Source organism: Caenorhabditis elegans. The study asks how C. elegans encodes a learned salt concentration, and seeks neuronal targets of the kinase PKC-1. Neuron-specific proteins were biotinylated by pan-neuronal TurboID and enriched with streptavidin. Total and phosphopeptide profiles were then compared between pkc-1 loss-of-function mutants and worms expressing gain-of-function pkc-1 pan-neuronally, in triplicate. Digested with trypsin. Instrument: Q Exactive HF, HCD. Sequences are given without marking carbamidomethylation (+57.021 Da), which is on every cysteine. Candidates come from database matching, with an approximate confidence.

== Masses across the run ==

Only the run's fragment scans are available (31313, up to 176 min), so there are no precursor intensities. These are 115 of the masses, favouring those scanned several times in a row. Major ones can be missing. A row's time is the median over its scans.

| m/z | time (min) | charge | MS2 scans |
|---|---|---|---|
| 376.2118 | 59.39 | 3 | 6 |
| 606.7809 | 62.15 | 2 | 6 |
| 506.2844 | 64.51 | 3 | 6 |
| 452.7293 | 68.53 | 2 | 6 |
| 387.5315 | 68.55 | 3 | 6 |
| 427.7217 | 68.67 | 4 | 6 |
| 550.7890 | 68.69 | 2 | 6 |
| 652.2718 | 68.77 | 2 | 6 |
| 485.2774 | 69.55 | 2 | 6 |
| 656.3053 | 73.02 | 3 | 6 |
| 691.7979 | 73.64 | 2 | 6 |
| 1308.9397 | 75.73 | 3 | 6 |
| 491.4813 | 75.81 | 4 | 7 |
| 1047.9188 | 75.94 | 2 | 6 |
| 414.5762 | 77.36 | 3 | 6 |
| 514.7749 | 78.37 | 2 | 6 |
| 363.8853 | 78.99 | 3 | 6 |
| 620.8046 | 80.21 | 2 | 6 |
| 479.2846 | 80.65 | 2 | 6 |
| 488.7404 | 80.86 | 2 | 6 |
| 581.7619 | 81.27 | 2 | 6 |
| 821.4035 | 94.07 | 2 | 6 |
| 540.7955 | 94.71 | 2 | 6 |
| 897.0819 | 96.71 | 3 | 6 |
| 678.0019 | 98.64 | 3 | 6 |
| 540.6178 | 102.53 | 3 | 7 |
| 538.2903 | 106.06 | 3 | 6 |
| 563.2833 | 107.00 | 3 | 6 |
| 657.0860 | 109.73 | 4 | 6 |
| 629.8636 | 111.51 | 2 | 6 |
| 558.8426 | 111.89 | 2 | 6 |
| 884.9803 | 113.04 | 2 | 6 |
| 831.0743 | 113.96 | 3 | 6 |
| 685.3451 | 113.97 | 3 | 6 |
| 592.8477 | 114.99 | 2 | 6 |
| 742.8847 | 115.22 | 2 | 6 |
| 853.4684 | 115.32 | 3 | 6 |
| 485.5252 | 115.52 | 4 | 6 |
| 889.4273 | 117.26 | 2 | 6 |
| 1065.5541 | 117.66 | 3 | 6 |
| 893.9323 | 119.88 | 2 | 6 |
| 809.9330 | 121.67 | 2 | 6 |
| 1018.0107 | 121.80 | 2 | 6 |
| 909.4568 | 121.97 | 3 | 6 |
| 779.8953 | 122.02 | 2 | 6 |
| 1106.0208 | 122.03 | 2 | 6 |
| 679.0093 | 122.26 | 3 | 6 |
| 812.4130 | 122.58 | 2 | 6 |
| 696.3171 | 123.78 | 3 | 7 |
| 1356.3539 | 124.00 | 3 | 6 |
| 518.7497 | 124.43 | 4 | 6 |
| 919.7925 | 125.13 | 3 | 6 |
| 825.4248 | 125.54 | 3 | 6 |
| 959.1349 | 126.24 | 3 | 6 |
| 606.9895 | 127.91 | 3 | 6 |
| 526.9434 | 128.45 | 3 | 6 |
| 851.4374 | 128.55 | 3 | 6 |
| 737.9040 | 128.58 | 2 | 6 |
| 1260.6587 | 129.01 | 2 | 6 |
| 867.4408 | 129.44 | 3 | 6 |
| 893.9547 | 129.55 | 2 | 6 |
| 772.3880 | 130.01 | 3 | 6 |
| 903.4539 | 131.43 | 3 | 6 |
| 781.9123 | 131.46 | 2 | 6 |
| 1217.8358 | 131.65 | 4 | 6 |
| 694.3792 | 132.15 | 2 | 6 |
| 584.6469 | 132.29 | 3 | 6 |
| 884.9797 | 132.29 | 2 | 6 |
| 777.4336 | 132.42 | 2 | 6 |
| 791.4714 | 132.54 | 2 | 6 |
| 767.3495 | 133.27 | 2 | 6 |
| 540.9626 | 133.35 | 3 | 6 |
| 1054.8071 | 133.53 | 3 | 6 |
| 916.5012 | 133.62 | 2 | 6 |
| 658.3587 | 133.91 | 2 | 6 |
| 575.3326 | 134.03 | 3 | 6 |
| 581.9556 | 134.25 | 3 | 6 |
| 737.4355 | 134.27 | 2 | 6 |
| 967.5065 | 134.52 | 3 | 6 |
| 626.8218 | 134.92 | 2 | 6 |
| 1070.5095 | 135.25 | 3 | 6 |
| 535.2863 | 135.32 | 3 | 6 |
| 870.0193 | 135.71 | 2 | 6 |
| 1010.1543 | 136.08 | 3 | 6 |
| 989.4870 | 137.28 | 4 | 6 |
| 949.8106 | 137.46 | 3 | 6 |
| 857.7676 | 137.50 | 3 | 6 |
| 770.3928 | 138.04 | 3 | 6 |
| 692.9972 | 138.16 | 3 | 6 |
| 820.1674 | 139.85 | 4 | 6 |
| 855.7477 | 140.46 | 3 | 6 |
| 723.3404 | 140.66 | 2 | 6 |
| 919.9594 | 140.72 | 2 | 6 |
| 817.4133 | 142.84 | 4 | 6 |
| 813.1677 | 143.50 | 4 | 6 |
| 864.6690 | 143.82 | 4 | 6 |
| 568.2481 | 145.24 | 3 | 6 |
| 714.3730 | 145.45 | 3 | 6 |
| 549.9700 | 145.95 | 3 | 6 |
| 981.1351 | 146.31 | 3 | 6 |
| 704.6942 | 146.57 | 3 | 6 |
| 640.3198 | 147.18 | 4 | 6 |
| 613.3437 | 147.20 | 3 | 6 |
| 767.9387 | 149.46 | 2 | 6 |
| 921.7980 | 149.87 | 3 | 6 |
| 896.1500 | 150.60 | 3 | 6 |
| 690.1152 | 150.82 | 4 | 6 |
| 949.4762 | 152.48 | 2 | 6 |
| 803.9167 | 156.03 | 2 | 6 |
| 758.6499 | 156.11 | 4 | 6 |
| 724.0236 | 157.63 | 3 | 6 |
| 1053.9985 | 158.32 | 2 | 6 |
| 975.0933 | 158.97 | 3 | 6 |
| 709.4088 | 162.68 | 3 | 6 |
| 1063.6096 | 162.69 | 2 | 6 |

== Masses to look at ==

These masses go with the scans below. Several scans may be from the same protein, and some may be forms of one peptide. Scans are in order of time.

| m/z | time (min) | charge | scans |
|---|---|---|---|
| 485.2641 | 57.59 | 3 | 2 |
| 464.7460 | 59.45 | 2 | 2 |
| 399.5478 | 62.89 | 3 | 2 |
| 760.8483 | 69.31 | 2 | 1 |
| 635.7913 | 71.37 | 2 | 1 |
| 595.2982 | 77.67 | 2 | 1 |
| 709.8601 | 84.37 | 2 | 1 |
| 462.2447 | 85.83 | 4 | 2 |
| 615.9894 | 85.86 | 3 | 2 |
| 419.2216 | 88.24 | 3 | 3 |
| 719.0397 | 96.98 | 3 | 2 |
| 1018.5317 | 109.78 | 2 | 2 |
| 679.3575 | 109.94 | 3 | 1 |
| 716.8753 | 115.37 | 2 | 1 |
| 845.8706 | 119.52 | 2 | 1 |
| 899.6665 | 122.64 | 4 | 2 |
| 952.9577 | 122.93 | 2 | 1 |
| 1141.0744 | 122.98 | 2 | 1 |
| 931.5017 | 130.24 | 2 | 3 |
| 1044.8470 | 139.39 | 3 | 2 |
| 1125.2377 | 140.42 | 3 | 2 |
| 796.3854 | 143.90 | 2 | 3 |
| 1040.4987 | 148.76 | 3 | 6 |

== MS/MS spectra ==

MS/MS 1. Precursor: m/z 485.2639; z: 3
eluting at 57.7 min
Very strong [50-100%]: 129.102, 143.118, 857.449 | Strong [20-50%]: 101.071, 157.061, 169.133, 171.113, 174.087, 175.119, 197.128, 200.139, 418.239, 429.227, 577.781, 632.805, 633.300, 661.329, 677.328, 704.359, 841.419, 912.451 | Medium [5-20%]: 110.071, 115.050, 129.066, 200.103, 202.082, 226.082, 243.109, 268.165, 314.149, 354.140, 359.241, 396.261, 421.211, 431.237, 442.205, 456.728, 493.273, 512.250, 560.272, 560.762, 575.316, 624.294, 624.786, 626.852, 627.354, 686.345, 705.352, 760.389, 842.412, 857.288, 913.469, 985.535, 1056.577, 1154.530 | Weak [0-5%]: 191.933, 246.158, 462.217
Best hit: NSPVAKPVTEQQR
Confidence: very high, 99%
Also possible: nothing close
Source protein: DnaJ homolog subfamily C member 2 (dnj-11, Q94216)
What each peak is: 857.449 -> y7, 174.087 -> a2, 418.239 -> y11³⁺, 661.329 -> y5, 175.119 -> y1, 101.071 -> immonium Q, 429.227 -> y7²⁺, 268.165 -> internal-PVA, 202.082 -> b2, 493.273 -> y8²⁺, 1056.577 -> y9, 985.535 -> y8, 760.389 -> y6, 431.237 -> y3, 626.852 -> y11²⁺, 560.272 -> y4, 396.261 -> internal-PVAK
Likely also present: VAQNQAHESELAR, charge 3, m/z 484.91; its peaks: 171.113 -> b2, 246.158 -> y2, 359.241 -> y3, 575.316 -> y5, 704.359 -> y6, 841.419 -> y7, 912.451 -> y8

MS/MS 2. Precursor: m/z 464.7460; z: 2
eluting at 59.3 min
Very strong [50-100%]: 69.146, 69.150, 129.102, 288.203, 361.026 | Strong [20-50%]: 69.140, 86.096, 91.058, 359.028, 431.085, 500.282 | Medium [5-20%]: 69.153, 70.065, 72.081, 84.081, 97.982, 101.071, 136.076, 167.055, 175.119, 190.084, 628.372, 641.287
Best hit: no peptide assigned

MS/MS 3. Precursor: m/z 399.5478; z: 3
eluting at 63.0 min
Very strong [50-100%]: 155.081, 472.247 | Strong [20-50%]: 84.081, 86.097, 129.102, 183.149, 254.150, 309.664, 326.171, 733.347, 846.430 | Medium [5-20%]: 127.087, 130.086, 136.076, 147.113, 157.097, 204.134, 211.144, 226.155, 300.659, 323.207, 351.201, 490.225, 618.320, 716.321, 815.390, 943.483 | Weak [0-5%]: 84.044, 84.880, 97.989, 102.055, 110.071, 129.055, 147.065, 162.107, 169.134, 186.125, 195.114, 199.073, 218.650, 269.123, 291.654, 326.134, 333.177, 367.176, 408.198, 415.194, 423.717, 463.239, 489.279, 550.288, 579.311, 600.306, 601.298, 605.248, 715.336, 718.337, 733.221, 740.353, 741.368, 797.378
Best hit: PGVPLDEREGK
Confidence: high, 90%
Also possible: nothing close
Source protein: Propionyl-CoA carboxylase alpha chain, mitochondrial (pcca-1, Q19842)
What each peak is: 155.081 -> b2, 472.247 -> y8²⁺, 129.102 -> y1-H2O, 183.149 -> internal-PL-CO, 309.664 -> y5²⁺, 733.347 -> y6, 84.081 -> immonium K-NH3, 254.150 -> b3, 846.430 -> y7, 86.097 -> immonium L/I, 326.171 -> internal-PLD, 943.483 -> y8, 618.320 -> y5, 300.659 -> y5-H2O²⁺, 127.087 -> a2, 204.134 -> y2, 211.144 -> internal-PL, 351.201 -> b4, 226.155 -> a3, 147.113 -> y1, 130.086 -> y1-NH3, 323.207 -> a4, 157.097 -> internal-GV, 716.321 -> y6-NH3, 463.239 -> y8-H2O²⁺, 715.336 -> y6-H2O, 600.306 -> y5-H2O, 740.353 -> internal-PLDERE, 102.055 -> immonium E, 489.279 -> y4, 186.125 -> y2-H2O, 423.717 -> y7²⁺, 579.311 -> b6, 601.298 -> y5-NH3, 550.288 -> y10²⁺, 84.044 -> immonium E-H2O, 415.194 -> internal-ERE, 367.176 -> y6²⁺, 333.177 -> y3

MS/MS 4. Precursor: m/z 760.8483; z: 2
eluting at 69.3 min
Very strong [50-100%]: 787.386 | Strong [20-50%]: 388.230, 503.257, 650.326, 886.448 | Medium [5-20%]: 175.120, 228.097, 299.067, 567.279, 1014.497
Best hit: ASSTCQVHFDNVR
Confidence: very high, 99%
Also possible: nothing close
Source protein: Short/branched chain specific acyl-CoA dehydrogenase, mitochondrial (acdh-1, H2KZG6)
What each peak is: 787.386 -> y6, 650.326 -> y5, 388.230 -> y3, 886.448 -> y7, 503.257 -> y4, 228.097 -> b3-H2O, 1014.497 -> y8, 175.120 -> y1

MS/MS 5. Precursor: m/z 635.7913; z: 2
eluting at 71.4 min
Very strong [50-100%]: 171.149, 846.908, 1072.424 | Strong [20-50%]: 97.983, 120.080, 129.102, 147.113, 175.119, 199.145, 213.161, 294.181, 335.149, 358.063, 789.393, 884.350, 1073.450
Best hit: VVSTAFSEDCR
Confidence: high, 90%
Also possible: nothing close
Source protein: BCAS3 WD40 domain-containing protein (CELE_F56C9.10, A0A486WY26)
What each peak is: 1072.424 -> y9, 171.149 -> a2, 199.145 -> b2, 335.149 -> y2, 120.080 -> immonium F, 884.350 -> y7, 175.119 -> y1

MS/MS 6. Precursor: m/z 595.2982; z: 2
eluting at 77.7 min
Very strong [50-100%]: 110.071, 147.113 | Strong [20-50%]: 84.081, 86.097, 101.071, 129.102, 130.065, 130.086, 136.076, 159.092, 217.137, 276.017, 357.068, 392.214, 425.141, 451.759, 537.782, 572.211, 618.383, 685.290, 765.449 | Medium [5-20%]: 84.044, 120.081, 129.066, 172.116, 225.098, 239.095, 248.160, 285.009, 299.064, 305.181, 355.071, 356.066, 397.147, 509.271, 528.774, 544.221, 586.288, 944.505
Best hit: DGDHFLISGTK
Confidence: very high, 99%
Also possible: nothing close
Source protein: Short/branched chain specific acyl-CoA dehydrogenase, mitochondrial (acdh-1, H2KZG6)
What each peak is: 110.071 -> immonium H, 147.113 -> y1, 129.102 -> y1-H2O, 392.214 -> y4, 86.097 -> immonium L/I, 765.449 -> y7, 130.086 -> y1-NH3, 685.290 -> b6, 425.141 -> b4, 618.383 -> y6, 537.782 -> y10²⁺, 84.081 -> immonium K-NH3, 572.211 -> b5, 451.759 -> y8²⁺, 305.181 -> y3, 248.160 -> y2, 528.774 -> y10-H2O²⁺, 397.147 -> a4, 509.271 -> y9²⁺, 586.288 -> precursor-H2O²⁺, 120.081 -> immonium F

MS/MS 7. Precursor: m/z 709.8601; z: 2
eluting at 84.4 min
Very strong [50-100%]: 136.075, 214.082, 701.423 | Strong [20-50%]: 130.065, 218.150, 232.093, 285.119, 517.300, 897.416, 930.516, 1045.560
Best hit: SGSAADTQAIADIAK
Confidence: high, 90%
Also possible: nothing close
Source protein: Proteasome subunit beta (pbs-1, Q966I8)
What each peak is: 214.082 -> b3-H2O, 701.423 -> y7, 1045.560 -> y10, 517.300 -> y5, 285.119 -> b4-H2O, 232.093 -> b3, 218.150 -> y2, 930.516 -> y9

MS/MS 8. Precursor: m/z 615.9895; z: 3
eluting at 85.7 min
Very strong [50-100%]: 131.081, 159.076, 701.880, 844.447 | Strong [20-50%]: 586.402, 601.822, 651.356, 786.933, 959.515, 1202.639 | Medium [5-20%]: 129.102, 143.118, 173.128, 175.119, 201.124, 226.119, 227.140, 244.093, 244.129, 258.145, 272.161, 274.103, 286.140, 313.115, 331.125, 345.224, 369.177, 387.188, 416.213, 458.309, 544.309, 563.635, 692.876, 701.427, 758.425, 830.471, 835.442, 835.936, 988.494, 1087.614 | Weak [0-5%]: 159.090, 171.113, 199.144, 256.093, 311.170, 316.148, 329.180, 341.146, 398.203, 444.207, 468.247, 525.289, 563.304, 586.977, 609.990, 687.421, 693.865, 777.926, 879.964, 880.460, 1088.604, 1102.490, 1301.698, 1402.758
Best hit: SADGLTVDKEEDKLGIR
Confidence: very high, 99%
Also possible: nothing close
Source protein: Short/branched chain specific acyl-CoA dehydrogenase, mitochondrial (acdh-1, H2KZG6)
What each peak is: 131.081 -> a2, 701.880 -> y12²⁺, 844.447 -> y15²⁺, 159.076 -> b2, 786.933 -> y14²⁺, 601.822 -> y10²⁺, 1202.639 -> y10, 959.515 -> y8, 651.356 -> y11²⁺, 586.402 -> y5, 544.309 -> y9²⁺, 458.309 -> y4, 830.471 -> y7, 274.103 -> b3, 345.224 -> y3, 331.125 -> b4, 175.119 -> y1, 416.213 -> a5, 173.128 -> internal-TV-CO, 758.425 -> y13²⁺, 835.936 -> y15-NH3²⁺, 1087.614 -> y9, 701.427 -> y6, 244.129 -> internal-DK, 835.442 -> y15-H2O²⁺, 369.177 -> internal-KEE-H2O, 387.188 -> internal-KEE, 143.118 -> internal-GL-CO, 692.876 -> y12-H2O²⁺, 286.140 -> internal-DGL, 272.161 -> internal-GLT, 313.115 -> b4-H2O, 258.145 -> internal-KE, 244.093 -> internal-ADG, 201.124 -> internal-TV, 1301.698 -> y11, 171.113 -> internal-GL, 880.460 -> y16²⁺ isotope, 256.093 -> b3-H2O, 1402.758 -> y12, 444.207 -> b5, 316.148 -> internal-TVD, 586.977 -> y16³⁺, 777.926 -> y14-H2O²⁺, 563.304 -> y15³⁺, 879.964 -> y16²⁺, 609.990 -> precursor-H2O³⁺

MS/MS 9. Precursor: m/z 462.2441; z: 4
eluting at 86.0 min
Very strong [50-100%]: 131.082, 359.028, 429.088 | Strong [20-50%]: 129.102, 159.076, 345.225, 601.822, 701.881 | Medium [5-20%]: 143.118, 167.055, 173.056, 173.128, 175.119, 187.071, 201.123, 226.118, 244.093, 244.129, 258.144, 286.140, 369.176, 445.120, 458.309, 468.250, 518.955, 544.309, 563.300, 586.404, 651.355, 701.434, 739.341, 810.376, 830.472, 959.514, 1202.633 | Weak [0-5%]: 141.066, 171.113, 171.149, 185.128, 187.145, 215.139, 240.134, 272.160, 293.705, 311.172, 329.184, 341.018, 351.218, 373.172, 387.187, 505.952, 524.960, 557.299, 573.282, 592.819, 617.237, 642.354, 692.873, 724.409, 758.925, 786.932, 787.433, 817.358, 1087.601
Same neutral mass as scan 8, at another charge and at about the same time. Shared peaks include that scan's y9, y9²⁺, y10, y10²⁺, y11²⁺, y12²⁺, y14²⁺ and y15³⁺.
Best hit: SADGLTVDKEEDKLGIR
Confidence: very high, 99%
Also possible: nothing close
Source protein: Short/branched chain specific acyl-CoA dehydrogenase, mitochondrial (acdh-1, H2KZG6)
What each peak is: 131.082 -> a2, 701.881 -> y12²⁺, 159.076 -> b2, 601.822 -> y10²⁺, 345.225 -> y3, 458.309 -> y4, 173.128 -> internal-TV-CO, 544.309 -> y9²⁺, 651.355 -> y11²⁺, 959.514 -> y8, 586.404 -> y5, 175.119 -> y1, 244.129 -> internal-DK, 143.118 -> internal-GL-CO, 830.472 -> y7, 286.140 -> internal-DGL, 1202.633 -> y10, 563.300 -> y15³⁺, 258.144 -> internal-KE, 701.434 -> y6, 201.123 -> internal-TV, 369.176 -> internal-KEE-H2O, 244.093 -> internal-ADG, 173.056 -> internal-DG, 187.071 -> internal-AD, 141.066 -> b2-H2O, 387.187 -> internal-KEE, 592.819 -> y10-H2O²⁺, 215.139 -> internal-LT, 171.113 -> internal-GL, 787.433 -> y14²⁺ isotope, 692.873 -> y12-H2O²⁺, 351.218 -> y6²⁺, 240.134 -> internal-KE-H2O, 642.354 -> y11-H2O²⁺, 786.932 -> y14²⁺, 293.705 -> y5²⁺, 524.960 -> y14³⁺, 505.952 -> y13³⁺, 1087.601 -> y9, 373.172 -> internal-DKE, 187.145 -> internal-LT-CO, 272.160 -> internal-GLT

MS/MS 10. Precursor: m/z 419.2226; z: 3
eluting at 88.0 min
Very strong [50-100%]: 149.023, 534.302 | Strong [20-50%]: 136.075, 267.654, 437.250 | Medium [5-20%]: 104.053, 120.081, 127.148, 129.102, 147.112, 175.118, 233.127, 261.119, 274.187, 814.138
Best hit: MKEYGIPYVR
Confidence: high, 90%
Also possible: nothing close
Source protein: Short/branched chain specific acyl-CoA dehydrogenase, mitochondrial (acdh-1, H2KZG6)
What each peak is: 534.302 -> y4, 267.654 -> y4²⁺, 136.075 -> immonium Y, 437.250 -> y3, 175.118 -> y1, 104.053 -> immonium M, 274.187 -> y2

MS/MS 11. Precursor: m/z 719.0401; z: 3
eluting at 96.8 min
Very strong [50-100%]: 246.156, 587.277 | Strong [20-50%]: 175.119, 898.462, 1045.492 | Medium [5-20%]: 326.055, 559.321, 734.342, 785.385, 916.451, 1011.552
Best hit: MAKPEEVLIVENDQGEVVR
Confidence: high, 90%
Also possible: nothing close
Source protein: Importin N-terminal domain-containing protein (xpo-1, Q23089)
What each peak is: 1045.492 -> y9, 175.119 -> y1, 898.462 -> b8, 916.451 -> y8, 1011.552 -> b9, 559.321 -> y5, 785.385 -> b7

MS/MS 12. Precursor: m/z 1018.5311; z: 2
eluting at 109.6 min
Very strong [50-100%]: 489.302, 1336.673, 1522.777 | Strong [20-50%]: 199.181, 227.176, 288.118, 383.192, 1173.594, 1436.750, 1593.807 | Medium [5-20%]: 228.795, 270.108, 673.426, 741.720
Best hit: LIDTASVYQNEEAIGTAIK
Confidence: high, 90%
Also possible: nothing close
Source protein: NADP-dependent oxidoreductase domain-containing protein (C07D8.6, P91020)
What each peak is: 1336.673 -> y12, 489.302 -> y5, 1522.777 -> y14, 1173.594 -> y11, 199.181 -> a2, 1593.807 -> y15, 227.176 -> b2, 288.118 -> internal-DTA, 673.426 -> y7, 270.108 -> internal-DTA-H2O

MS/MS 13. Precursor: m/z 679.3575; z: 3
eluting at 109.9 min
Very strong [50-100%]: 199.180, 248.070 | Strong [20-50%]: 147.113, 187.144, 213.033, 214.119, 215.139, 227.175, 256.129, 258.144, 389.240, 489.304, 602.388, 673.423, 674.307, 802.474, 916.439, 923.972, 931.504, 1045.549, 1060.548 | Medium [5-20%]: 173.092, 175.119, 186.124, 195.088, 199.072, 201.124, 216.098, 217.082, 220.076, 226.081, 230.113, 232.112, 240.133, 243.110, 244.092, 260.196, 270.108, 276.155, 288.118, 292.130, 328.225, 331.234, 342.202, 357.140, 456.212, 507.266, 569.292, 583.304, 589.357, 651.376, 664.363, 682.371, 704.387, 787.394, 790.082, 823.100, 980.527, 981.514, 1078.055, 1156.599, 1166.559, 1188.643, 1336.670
Same neutral mass as scan 12, in a different charge state and at about the same time. Shared peaks include scan 12's b2, y5, y7 and y12.
Best hit: LIDTASVYQNEEAIGTAIK
Confidence: very high, 99%
Also possible: nothing close
Source protein: NADP-dependent oxidoreductase domain-containing protein (C07D8.6, P91020)
What each peak is: 199.180 -> a2, 489.304 -> y5, 802.474 -> y8, 147.113 -> y1, 1045.549 -> y10, 602.388 -> y6, 673.423 -> y7, 227.175 -> b2, 931.504 -> y9, 258.144 -> internal-ASV, 331.234 -> y3, 1336.670 -> y12, 342.202 -> b3, 260.196 -> y2, 682.371 -> b7-H2O, 288.118 -> internal-DTA, 240.133 -> internal-ASV-H2O, 270.108 -> internal-DTA-H2O, 583.304 -> b6-H2O, 230.113 -> internal-GTA

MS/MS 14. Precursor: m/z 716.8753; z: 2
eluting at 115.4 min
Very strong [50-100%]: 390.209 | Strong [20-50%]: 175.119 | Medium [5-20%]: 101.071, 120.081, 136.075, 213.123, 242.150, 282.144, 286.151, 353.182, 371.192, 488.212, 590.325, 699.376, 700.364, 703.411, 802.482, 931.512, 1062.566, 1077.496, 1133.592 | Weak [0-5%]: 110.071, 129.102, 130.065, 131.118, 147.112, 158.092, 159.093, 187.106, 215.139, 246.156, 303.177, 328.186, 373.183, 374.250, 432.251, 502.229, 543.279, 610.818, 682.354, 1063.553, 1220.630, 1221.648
Best hit: [Acetyl]-AVSAMEVLSEAKR
Confidence: very high, 99%
Also possible: nothing close
Source protein: Importin N-terminal domain-containing protein (xpo-1, Q23089)
What each peak is: 175.119 -> y1, 353.182 -> b4-H2O, 282.144 -> b3-H2O, 931.512 -> y8, 703.411 -> y6, 371.192 -> b4, 1062.566 -> y9, 213.123 -> b2, 590.325 -> y5, 1133.592 -> y10, 802.482 -> y7, 1220.630 -> y11, 158.092 -> y1-NH3, 610.818 -> y11²⁺, 374.250 -> y3, 502.229 -> b5, 187.106 -> internal-VS

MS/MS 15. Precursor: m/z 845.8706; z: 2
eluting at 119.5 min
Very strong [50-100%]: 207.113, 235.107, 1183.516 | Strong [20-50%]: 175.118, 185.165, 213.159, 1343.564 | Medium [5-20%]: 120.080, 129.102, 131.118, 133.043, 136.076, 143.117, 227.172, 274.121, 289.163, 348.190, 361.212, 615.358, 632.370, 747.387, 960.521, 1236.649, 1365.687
Best hit: AYICPFMEFQDGGR
Confidence: high, 90%
Also possible: nothing close
Source protein: Protein transport protein Sec24C (sec-24.1, Q19371)
What each peak is: 1183.516 -> y10, 235.107 -> b2, 207.113 -> a2, 175.118 -> y1, 274.121 -> internal-IC, 136.076 -> immonium Y, 289.163 -> y3, 348.190 -> b3, 133.043 -> immonium C(cam), 120.080 -> immonium F

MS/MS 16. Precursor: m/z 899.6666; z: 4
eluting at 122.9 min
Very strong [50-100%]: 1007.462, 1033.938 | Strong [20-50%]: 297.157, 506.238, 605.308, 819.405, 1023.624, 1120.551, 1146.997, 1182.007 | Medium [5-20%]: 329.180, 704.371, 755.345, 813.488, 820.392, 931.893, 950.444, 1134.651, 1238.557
Best hit: AIGDCGFEHPSEVQHECIPQAILGMDVVCQAK
Confidence: high, 90%
Also possible: nothing close
Source protein: Spliceosome RNA helicase DDX39B homolog (hel-1, Q18212)
What each peak is: 1007.462 -> y9, 1033.938 -> b18²⁺, 297.157 -> internal-PQA, 506.238 -> y4, 1120.551 -> y10, 605.308 -> y5, 1182.007 -> b21²⁺, 819.405 -> y7, 704.371 -> y6, 950.444 -> y8, 1238.557 -> b22²⁺, 329.180 -> y3-NH3

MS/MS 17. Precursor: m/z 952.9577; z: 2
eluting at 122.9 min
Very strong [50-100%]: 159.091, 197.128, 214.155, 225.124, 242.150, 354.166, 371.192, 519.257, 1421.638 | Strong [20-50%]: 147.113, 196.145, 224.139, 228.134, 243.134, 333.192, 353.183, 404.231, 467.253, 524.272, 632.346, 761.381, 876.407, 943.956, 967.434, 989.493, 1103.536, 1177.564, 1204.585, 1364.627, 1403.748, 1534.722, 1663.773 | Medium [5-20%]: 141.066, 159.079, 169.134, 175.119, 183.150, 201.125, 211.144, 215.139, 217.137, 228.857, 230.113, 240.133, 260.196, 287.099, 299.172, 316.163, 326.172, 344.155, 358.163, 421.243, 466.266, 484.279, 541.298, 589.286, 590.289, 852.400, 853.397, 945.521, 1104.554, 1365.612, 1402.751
Best hit: QLELGCTNLDEIDAWK
Confidence: very high, 99%
Also possible: nothing close
Source protein: Dynamin (dyn-1, P39055)
What each peak is: 214.155 -> a2, 371.192 -> b3, 1421.638 -> y12, 242.150 -> b2, 519.257 -> y4, 225.124 -> b2-NH3, 354.166 -> b3-NH3, 159.091 -> immonium W, 147.113 -> y1, 404.231 -> y3, 1204.585 -> y10, 876.407 -> y7, 333.192 -> y2, 761.381 -> y6, 1534.722 -> y13, 1103.536 -> y9, 353.183 -> b3-H2O, 943.956 -> precursor-H2O²⁺, 1663.773 -> y14, 224.139 -> b2-H2O, 989.493 -> y8, 632.346 -> y5, 1364.627 -> y11, 524.272 -> b5-NH3, 467.253 -> b4-NH3, 228.134 -> internal-NL, 243.134 -> internal-LE, 466.266 -> b4-H2O, 215.139 -> internal-LE-CO, 484.279 -> b4, 541.298 -> b5, 358.163 -> internal-LDE, 316.163 -> y2-NH3

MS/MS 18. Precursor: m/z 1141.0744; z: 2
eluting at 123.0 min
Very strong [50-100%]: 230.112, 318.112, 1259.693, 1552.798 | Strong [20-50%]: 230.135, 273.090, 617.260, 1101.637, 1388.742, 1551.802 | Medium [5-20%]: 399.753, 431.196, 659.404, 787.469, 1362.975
Best hit: DAMIGEIYEGTSNIQLNTIAK
Confidence: high, 90%
Also possible: nothing close
Source protein: Short/branched chain specific acyl-CoA dehydrogenase, mitochondrial (acdh-1, H2KZG6)
What each peak is: 318.112 -> b3, 1259.693 -> y12, 1388.742 -> y13, 1551.802 -> y14, 617.260 -> b6, 1101.637 -> y10, 787.469 -> y7, 659.404 -> y6, 431.196 -> b4

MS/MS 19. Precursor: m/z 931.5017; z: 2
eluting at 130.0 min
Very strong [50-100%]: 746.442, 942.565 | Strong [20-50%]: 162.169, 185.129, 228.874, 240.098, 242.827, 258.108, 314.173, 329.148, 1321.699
Best hit: LAEQVDYTPVPEILFK
Confidence: high, 90%
Also possible: nothing close
Source protein: Ubiquitin carboxyl-terminal hydrolase (usp-4, V6CJY2)
What each peak is: 942.565 -> y8, 746.442 -> y6, 1321.699 -> y11, 185.129 -> b2, 329.148 -> internal-AEQ, 258.108 -> internal-EQ, 240.098 -> internal-EQ-H2O, 314.173 -> b3

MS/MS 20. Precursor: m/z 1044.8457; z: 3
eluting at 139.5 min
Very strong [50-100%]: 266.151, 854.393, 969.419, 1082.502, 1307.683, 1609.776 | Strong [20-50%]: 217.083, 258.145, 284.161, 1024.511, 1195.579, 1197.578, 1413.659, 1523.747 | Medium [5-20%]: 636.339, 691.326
Best hit: TDPSVSAMVGIHNTLPVSMIIDYGTEEQK
Confidence: high, 90%
Also possible: nothing close
Source protein: Short/branched chain specific acyl-CoA dehydrogenase, mitochondrial (acdh-1, H2KZG6)
What each peak is: 1609.776 -> y14, 1082.502 -> y9, 969.419 -> y8, 854.393 -> y7, 266.151 -> internal-PSV-H2O, 1413.659 -> y12, 1523.747 -> b15, 217.083 -> b2, 1195.579 -> b12, 258.145 -> y2-NH3, 284.161 -> internal-PSV, 691.326 -> y6

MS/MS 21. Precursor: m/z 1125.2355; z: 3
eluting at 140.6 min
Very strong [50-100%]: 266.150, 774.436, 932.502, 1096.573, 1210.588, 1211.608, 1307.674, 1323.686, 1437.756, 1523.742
Compared with scan 20, this peptide measures about 241.17 Da heavier. The peaks in common include scan 20's b15. Moved by the same mass: scan 20's y6 to 932.502 (y8 here), y8 to 1210.588 (y10 here), y9 to 1323.686 (y11 here).
Best hit: TDPSVSAMVGIHNTLPVSMIIDYGTEEQKLK
Confidence: low, 60%
Also possible: nothing close
Source protein: Short/branched chain specific acyl-CoA dehydrogenase, mitochondrial (acdh-1, H2KZG6), if the peptide is right
What each peak is: 1210.588 -> y10, 1323.686 -> y11, 1437.756 -> y26²⁺, 1523.742 -> b15, 774.436 -> y6, 932.502 -> y8

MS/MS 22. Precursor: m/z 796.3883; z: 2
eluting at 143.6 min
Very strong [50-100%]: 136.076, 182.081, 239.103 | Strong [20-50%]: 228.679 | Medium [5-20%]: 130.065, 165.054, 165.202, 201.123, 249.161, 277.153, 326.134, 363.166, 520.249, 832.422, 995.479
Best hit: AGVEYIAQYLASSGY
Confidence: high, 90%
Also possible: nothing close
Source protein: Profilin-2 (pfn-2, Q20025)
What each peak is: 136.076 -> immonium Y, 182.081 -> y1, 239.103 -> y2, 363.166 -> internal-AQY, 995.479 -> b9, 832.422 -> b8, 326.134 -> y3, 277.153 -> internal-YI, 249.161 -> internal-YI-CO

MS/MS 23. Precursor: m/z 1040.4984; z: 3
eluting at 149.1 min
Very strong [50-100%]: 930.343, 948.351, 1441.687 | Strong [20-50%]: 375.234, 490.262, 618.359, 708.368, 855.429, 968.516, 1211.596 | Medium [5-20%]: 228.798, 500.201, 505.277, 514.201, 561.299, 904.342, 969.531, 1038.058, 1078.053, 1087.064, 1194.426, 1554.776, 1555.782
Best hit: HCEDFTGTPPPVNLLTENELFFADTVR
Confidence: high, 90%
Also possible: nothing close
Source protein: Short/branched chain specific acyl-CoA dehydrogenase, mitochondrial (acdh-1, H2KZG6)
What each peak is: 948.351 -> b8, 930.343 -> b8-H2O, 1441.687 -> y12, 855.429 -> y7, 708.368 -> y6, 968.516 -> y8, 618.359 -> internal-PPPVNL, 1211.596 -> y10, 375.234 -> y3, 490.262 -> y4, 561.299 -> y5, 1078.053 -> y19-NH3²⁺, 1555.782 -> y13 isotope, 505.277 -> internal-PPPVN, 1554.776 -> y13, 514.201 -> b9-H2O²⁺

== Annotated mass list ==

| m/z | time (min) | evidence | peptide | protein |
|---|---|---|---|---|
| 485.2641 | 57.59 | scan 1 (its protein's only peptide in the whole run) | NSPVAKPVTEQQR | dnj-11 (rests on one peptide) |
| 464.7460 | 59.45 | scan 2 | not assigned | - |
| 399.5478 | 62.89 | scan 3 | PGVPLDEREGK | pcca-1 |
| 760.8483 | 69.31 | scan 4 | ASSTCQVHFDNVR | acdh-1 |
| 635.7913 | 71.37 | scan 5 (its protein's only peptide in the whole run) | VVSTAFSEDCR | BCAS3 WD40 domain-containing protein (A0A486WY26) (rests on one peptide) |
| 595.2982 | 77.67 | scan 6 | DGDHFLISGTK | acdh-1 |
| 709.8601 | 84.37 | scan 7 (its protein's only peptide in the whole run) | SGSAADTQAIADIAK | pbs-1 (rests on one peptide) |
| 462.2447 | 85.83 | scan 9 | SADGLTVDKEEDKLGIR | acdh-1 |
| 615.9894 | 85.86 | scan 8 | SADGLTVDKEEDKLGIR | acdh-1 |
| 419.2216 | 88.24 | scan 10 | MKEYGIPYVR | acdh-1 |
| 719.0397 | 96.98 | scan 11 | MAKPEEVLIVENDQGEVVR | xpo-1 |
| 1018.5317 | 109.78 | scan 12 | LIDTASVYQNEEAIGTAIK | C07D8.6 |
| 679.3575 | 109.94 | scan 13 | LIDTASVYQNEEAIGTAIK | C07D8.6 |
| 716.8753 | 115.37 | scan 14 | [Acetyl]-AVSAMEVLSEAKR | xpo-1 |
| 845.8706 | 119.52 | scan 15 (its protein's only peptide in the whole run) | AYICPFMEFQDGGR | sec-24.1 (rests on one peptide) |
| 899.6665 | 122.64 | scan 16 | AIGDCGFEHPSEVQHECIPQAILGMDVVCQAK | hel-1 |
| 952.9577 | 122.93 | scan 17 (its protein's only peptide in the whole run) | QLELGCTNLDEIDAWK | dyn-1 (rests on one peptide) |
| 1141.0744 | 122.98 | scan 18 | DAMIGEIYEGTSNIQLNTIAK | acdh-1 |
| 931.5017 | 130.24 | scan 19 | LAEQVDYTPVPEILFK | usp-4 |
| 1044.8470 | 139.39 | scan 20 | TDPSVSAMVGIHNTLPVSMIIDYGTEEQK | acdh-1 |
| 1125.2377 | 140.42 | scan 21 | TDPSVSAMVGIHNTLPVSMIIDYGTEEQKLK (uncertain) | acdh-1, if the peptide is right |
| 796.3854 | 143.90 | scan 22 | AGVEYIAQYLASSGY | pfn-2 |
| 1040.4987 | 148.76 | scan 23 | HCEDFTGTPPPVNLLTENELFFADTVR | acdh-1 |

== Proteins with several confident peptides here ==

- Scans 4, 6, 8, 9, 10, 18, 20 and 23: 7 peptides of Short/branched chain specific acyl-CoA dehydrogenase, mitochondrial (acdh-1, H2KZG6). These scans cover residues 34-60, 122-150, 186-196, 231-260, 347-356 and 397-417 of its 427 residues. Scan 21 may belong here too.
- Scans 11 and 14: 2 peptides of Importin N-terminal domain-containing protein (xpo-1, Q23089). These scans cover residues 2-14 and 434-452 of its 1080 residues.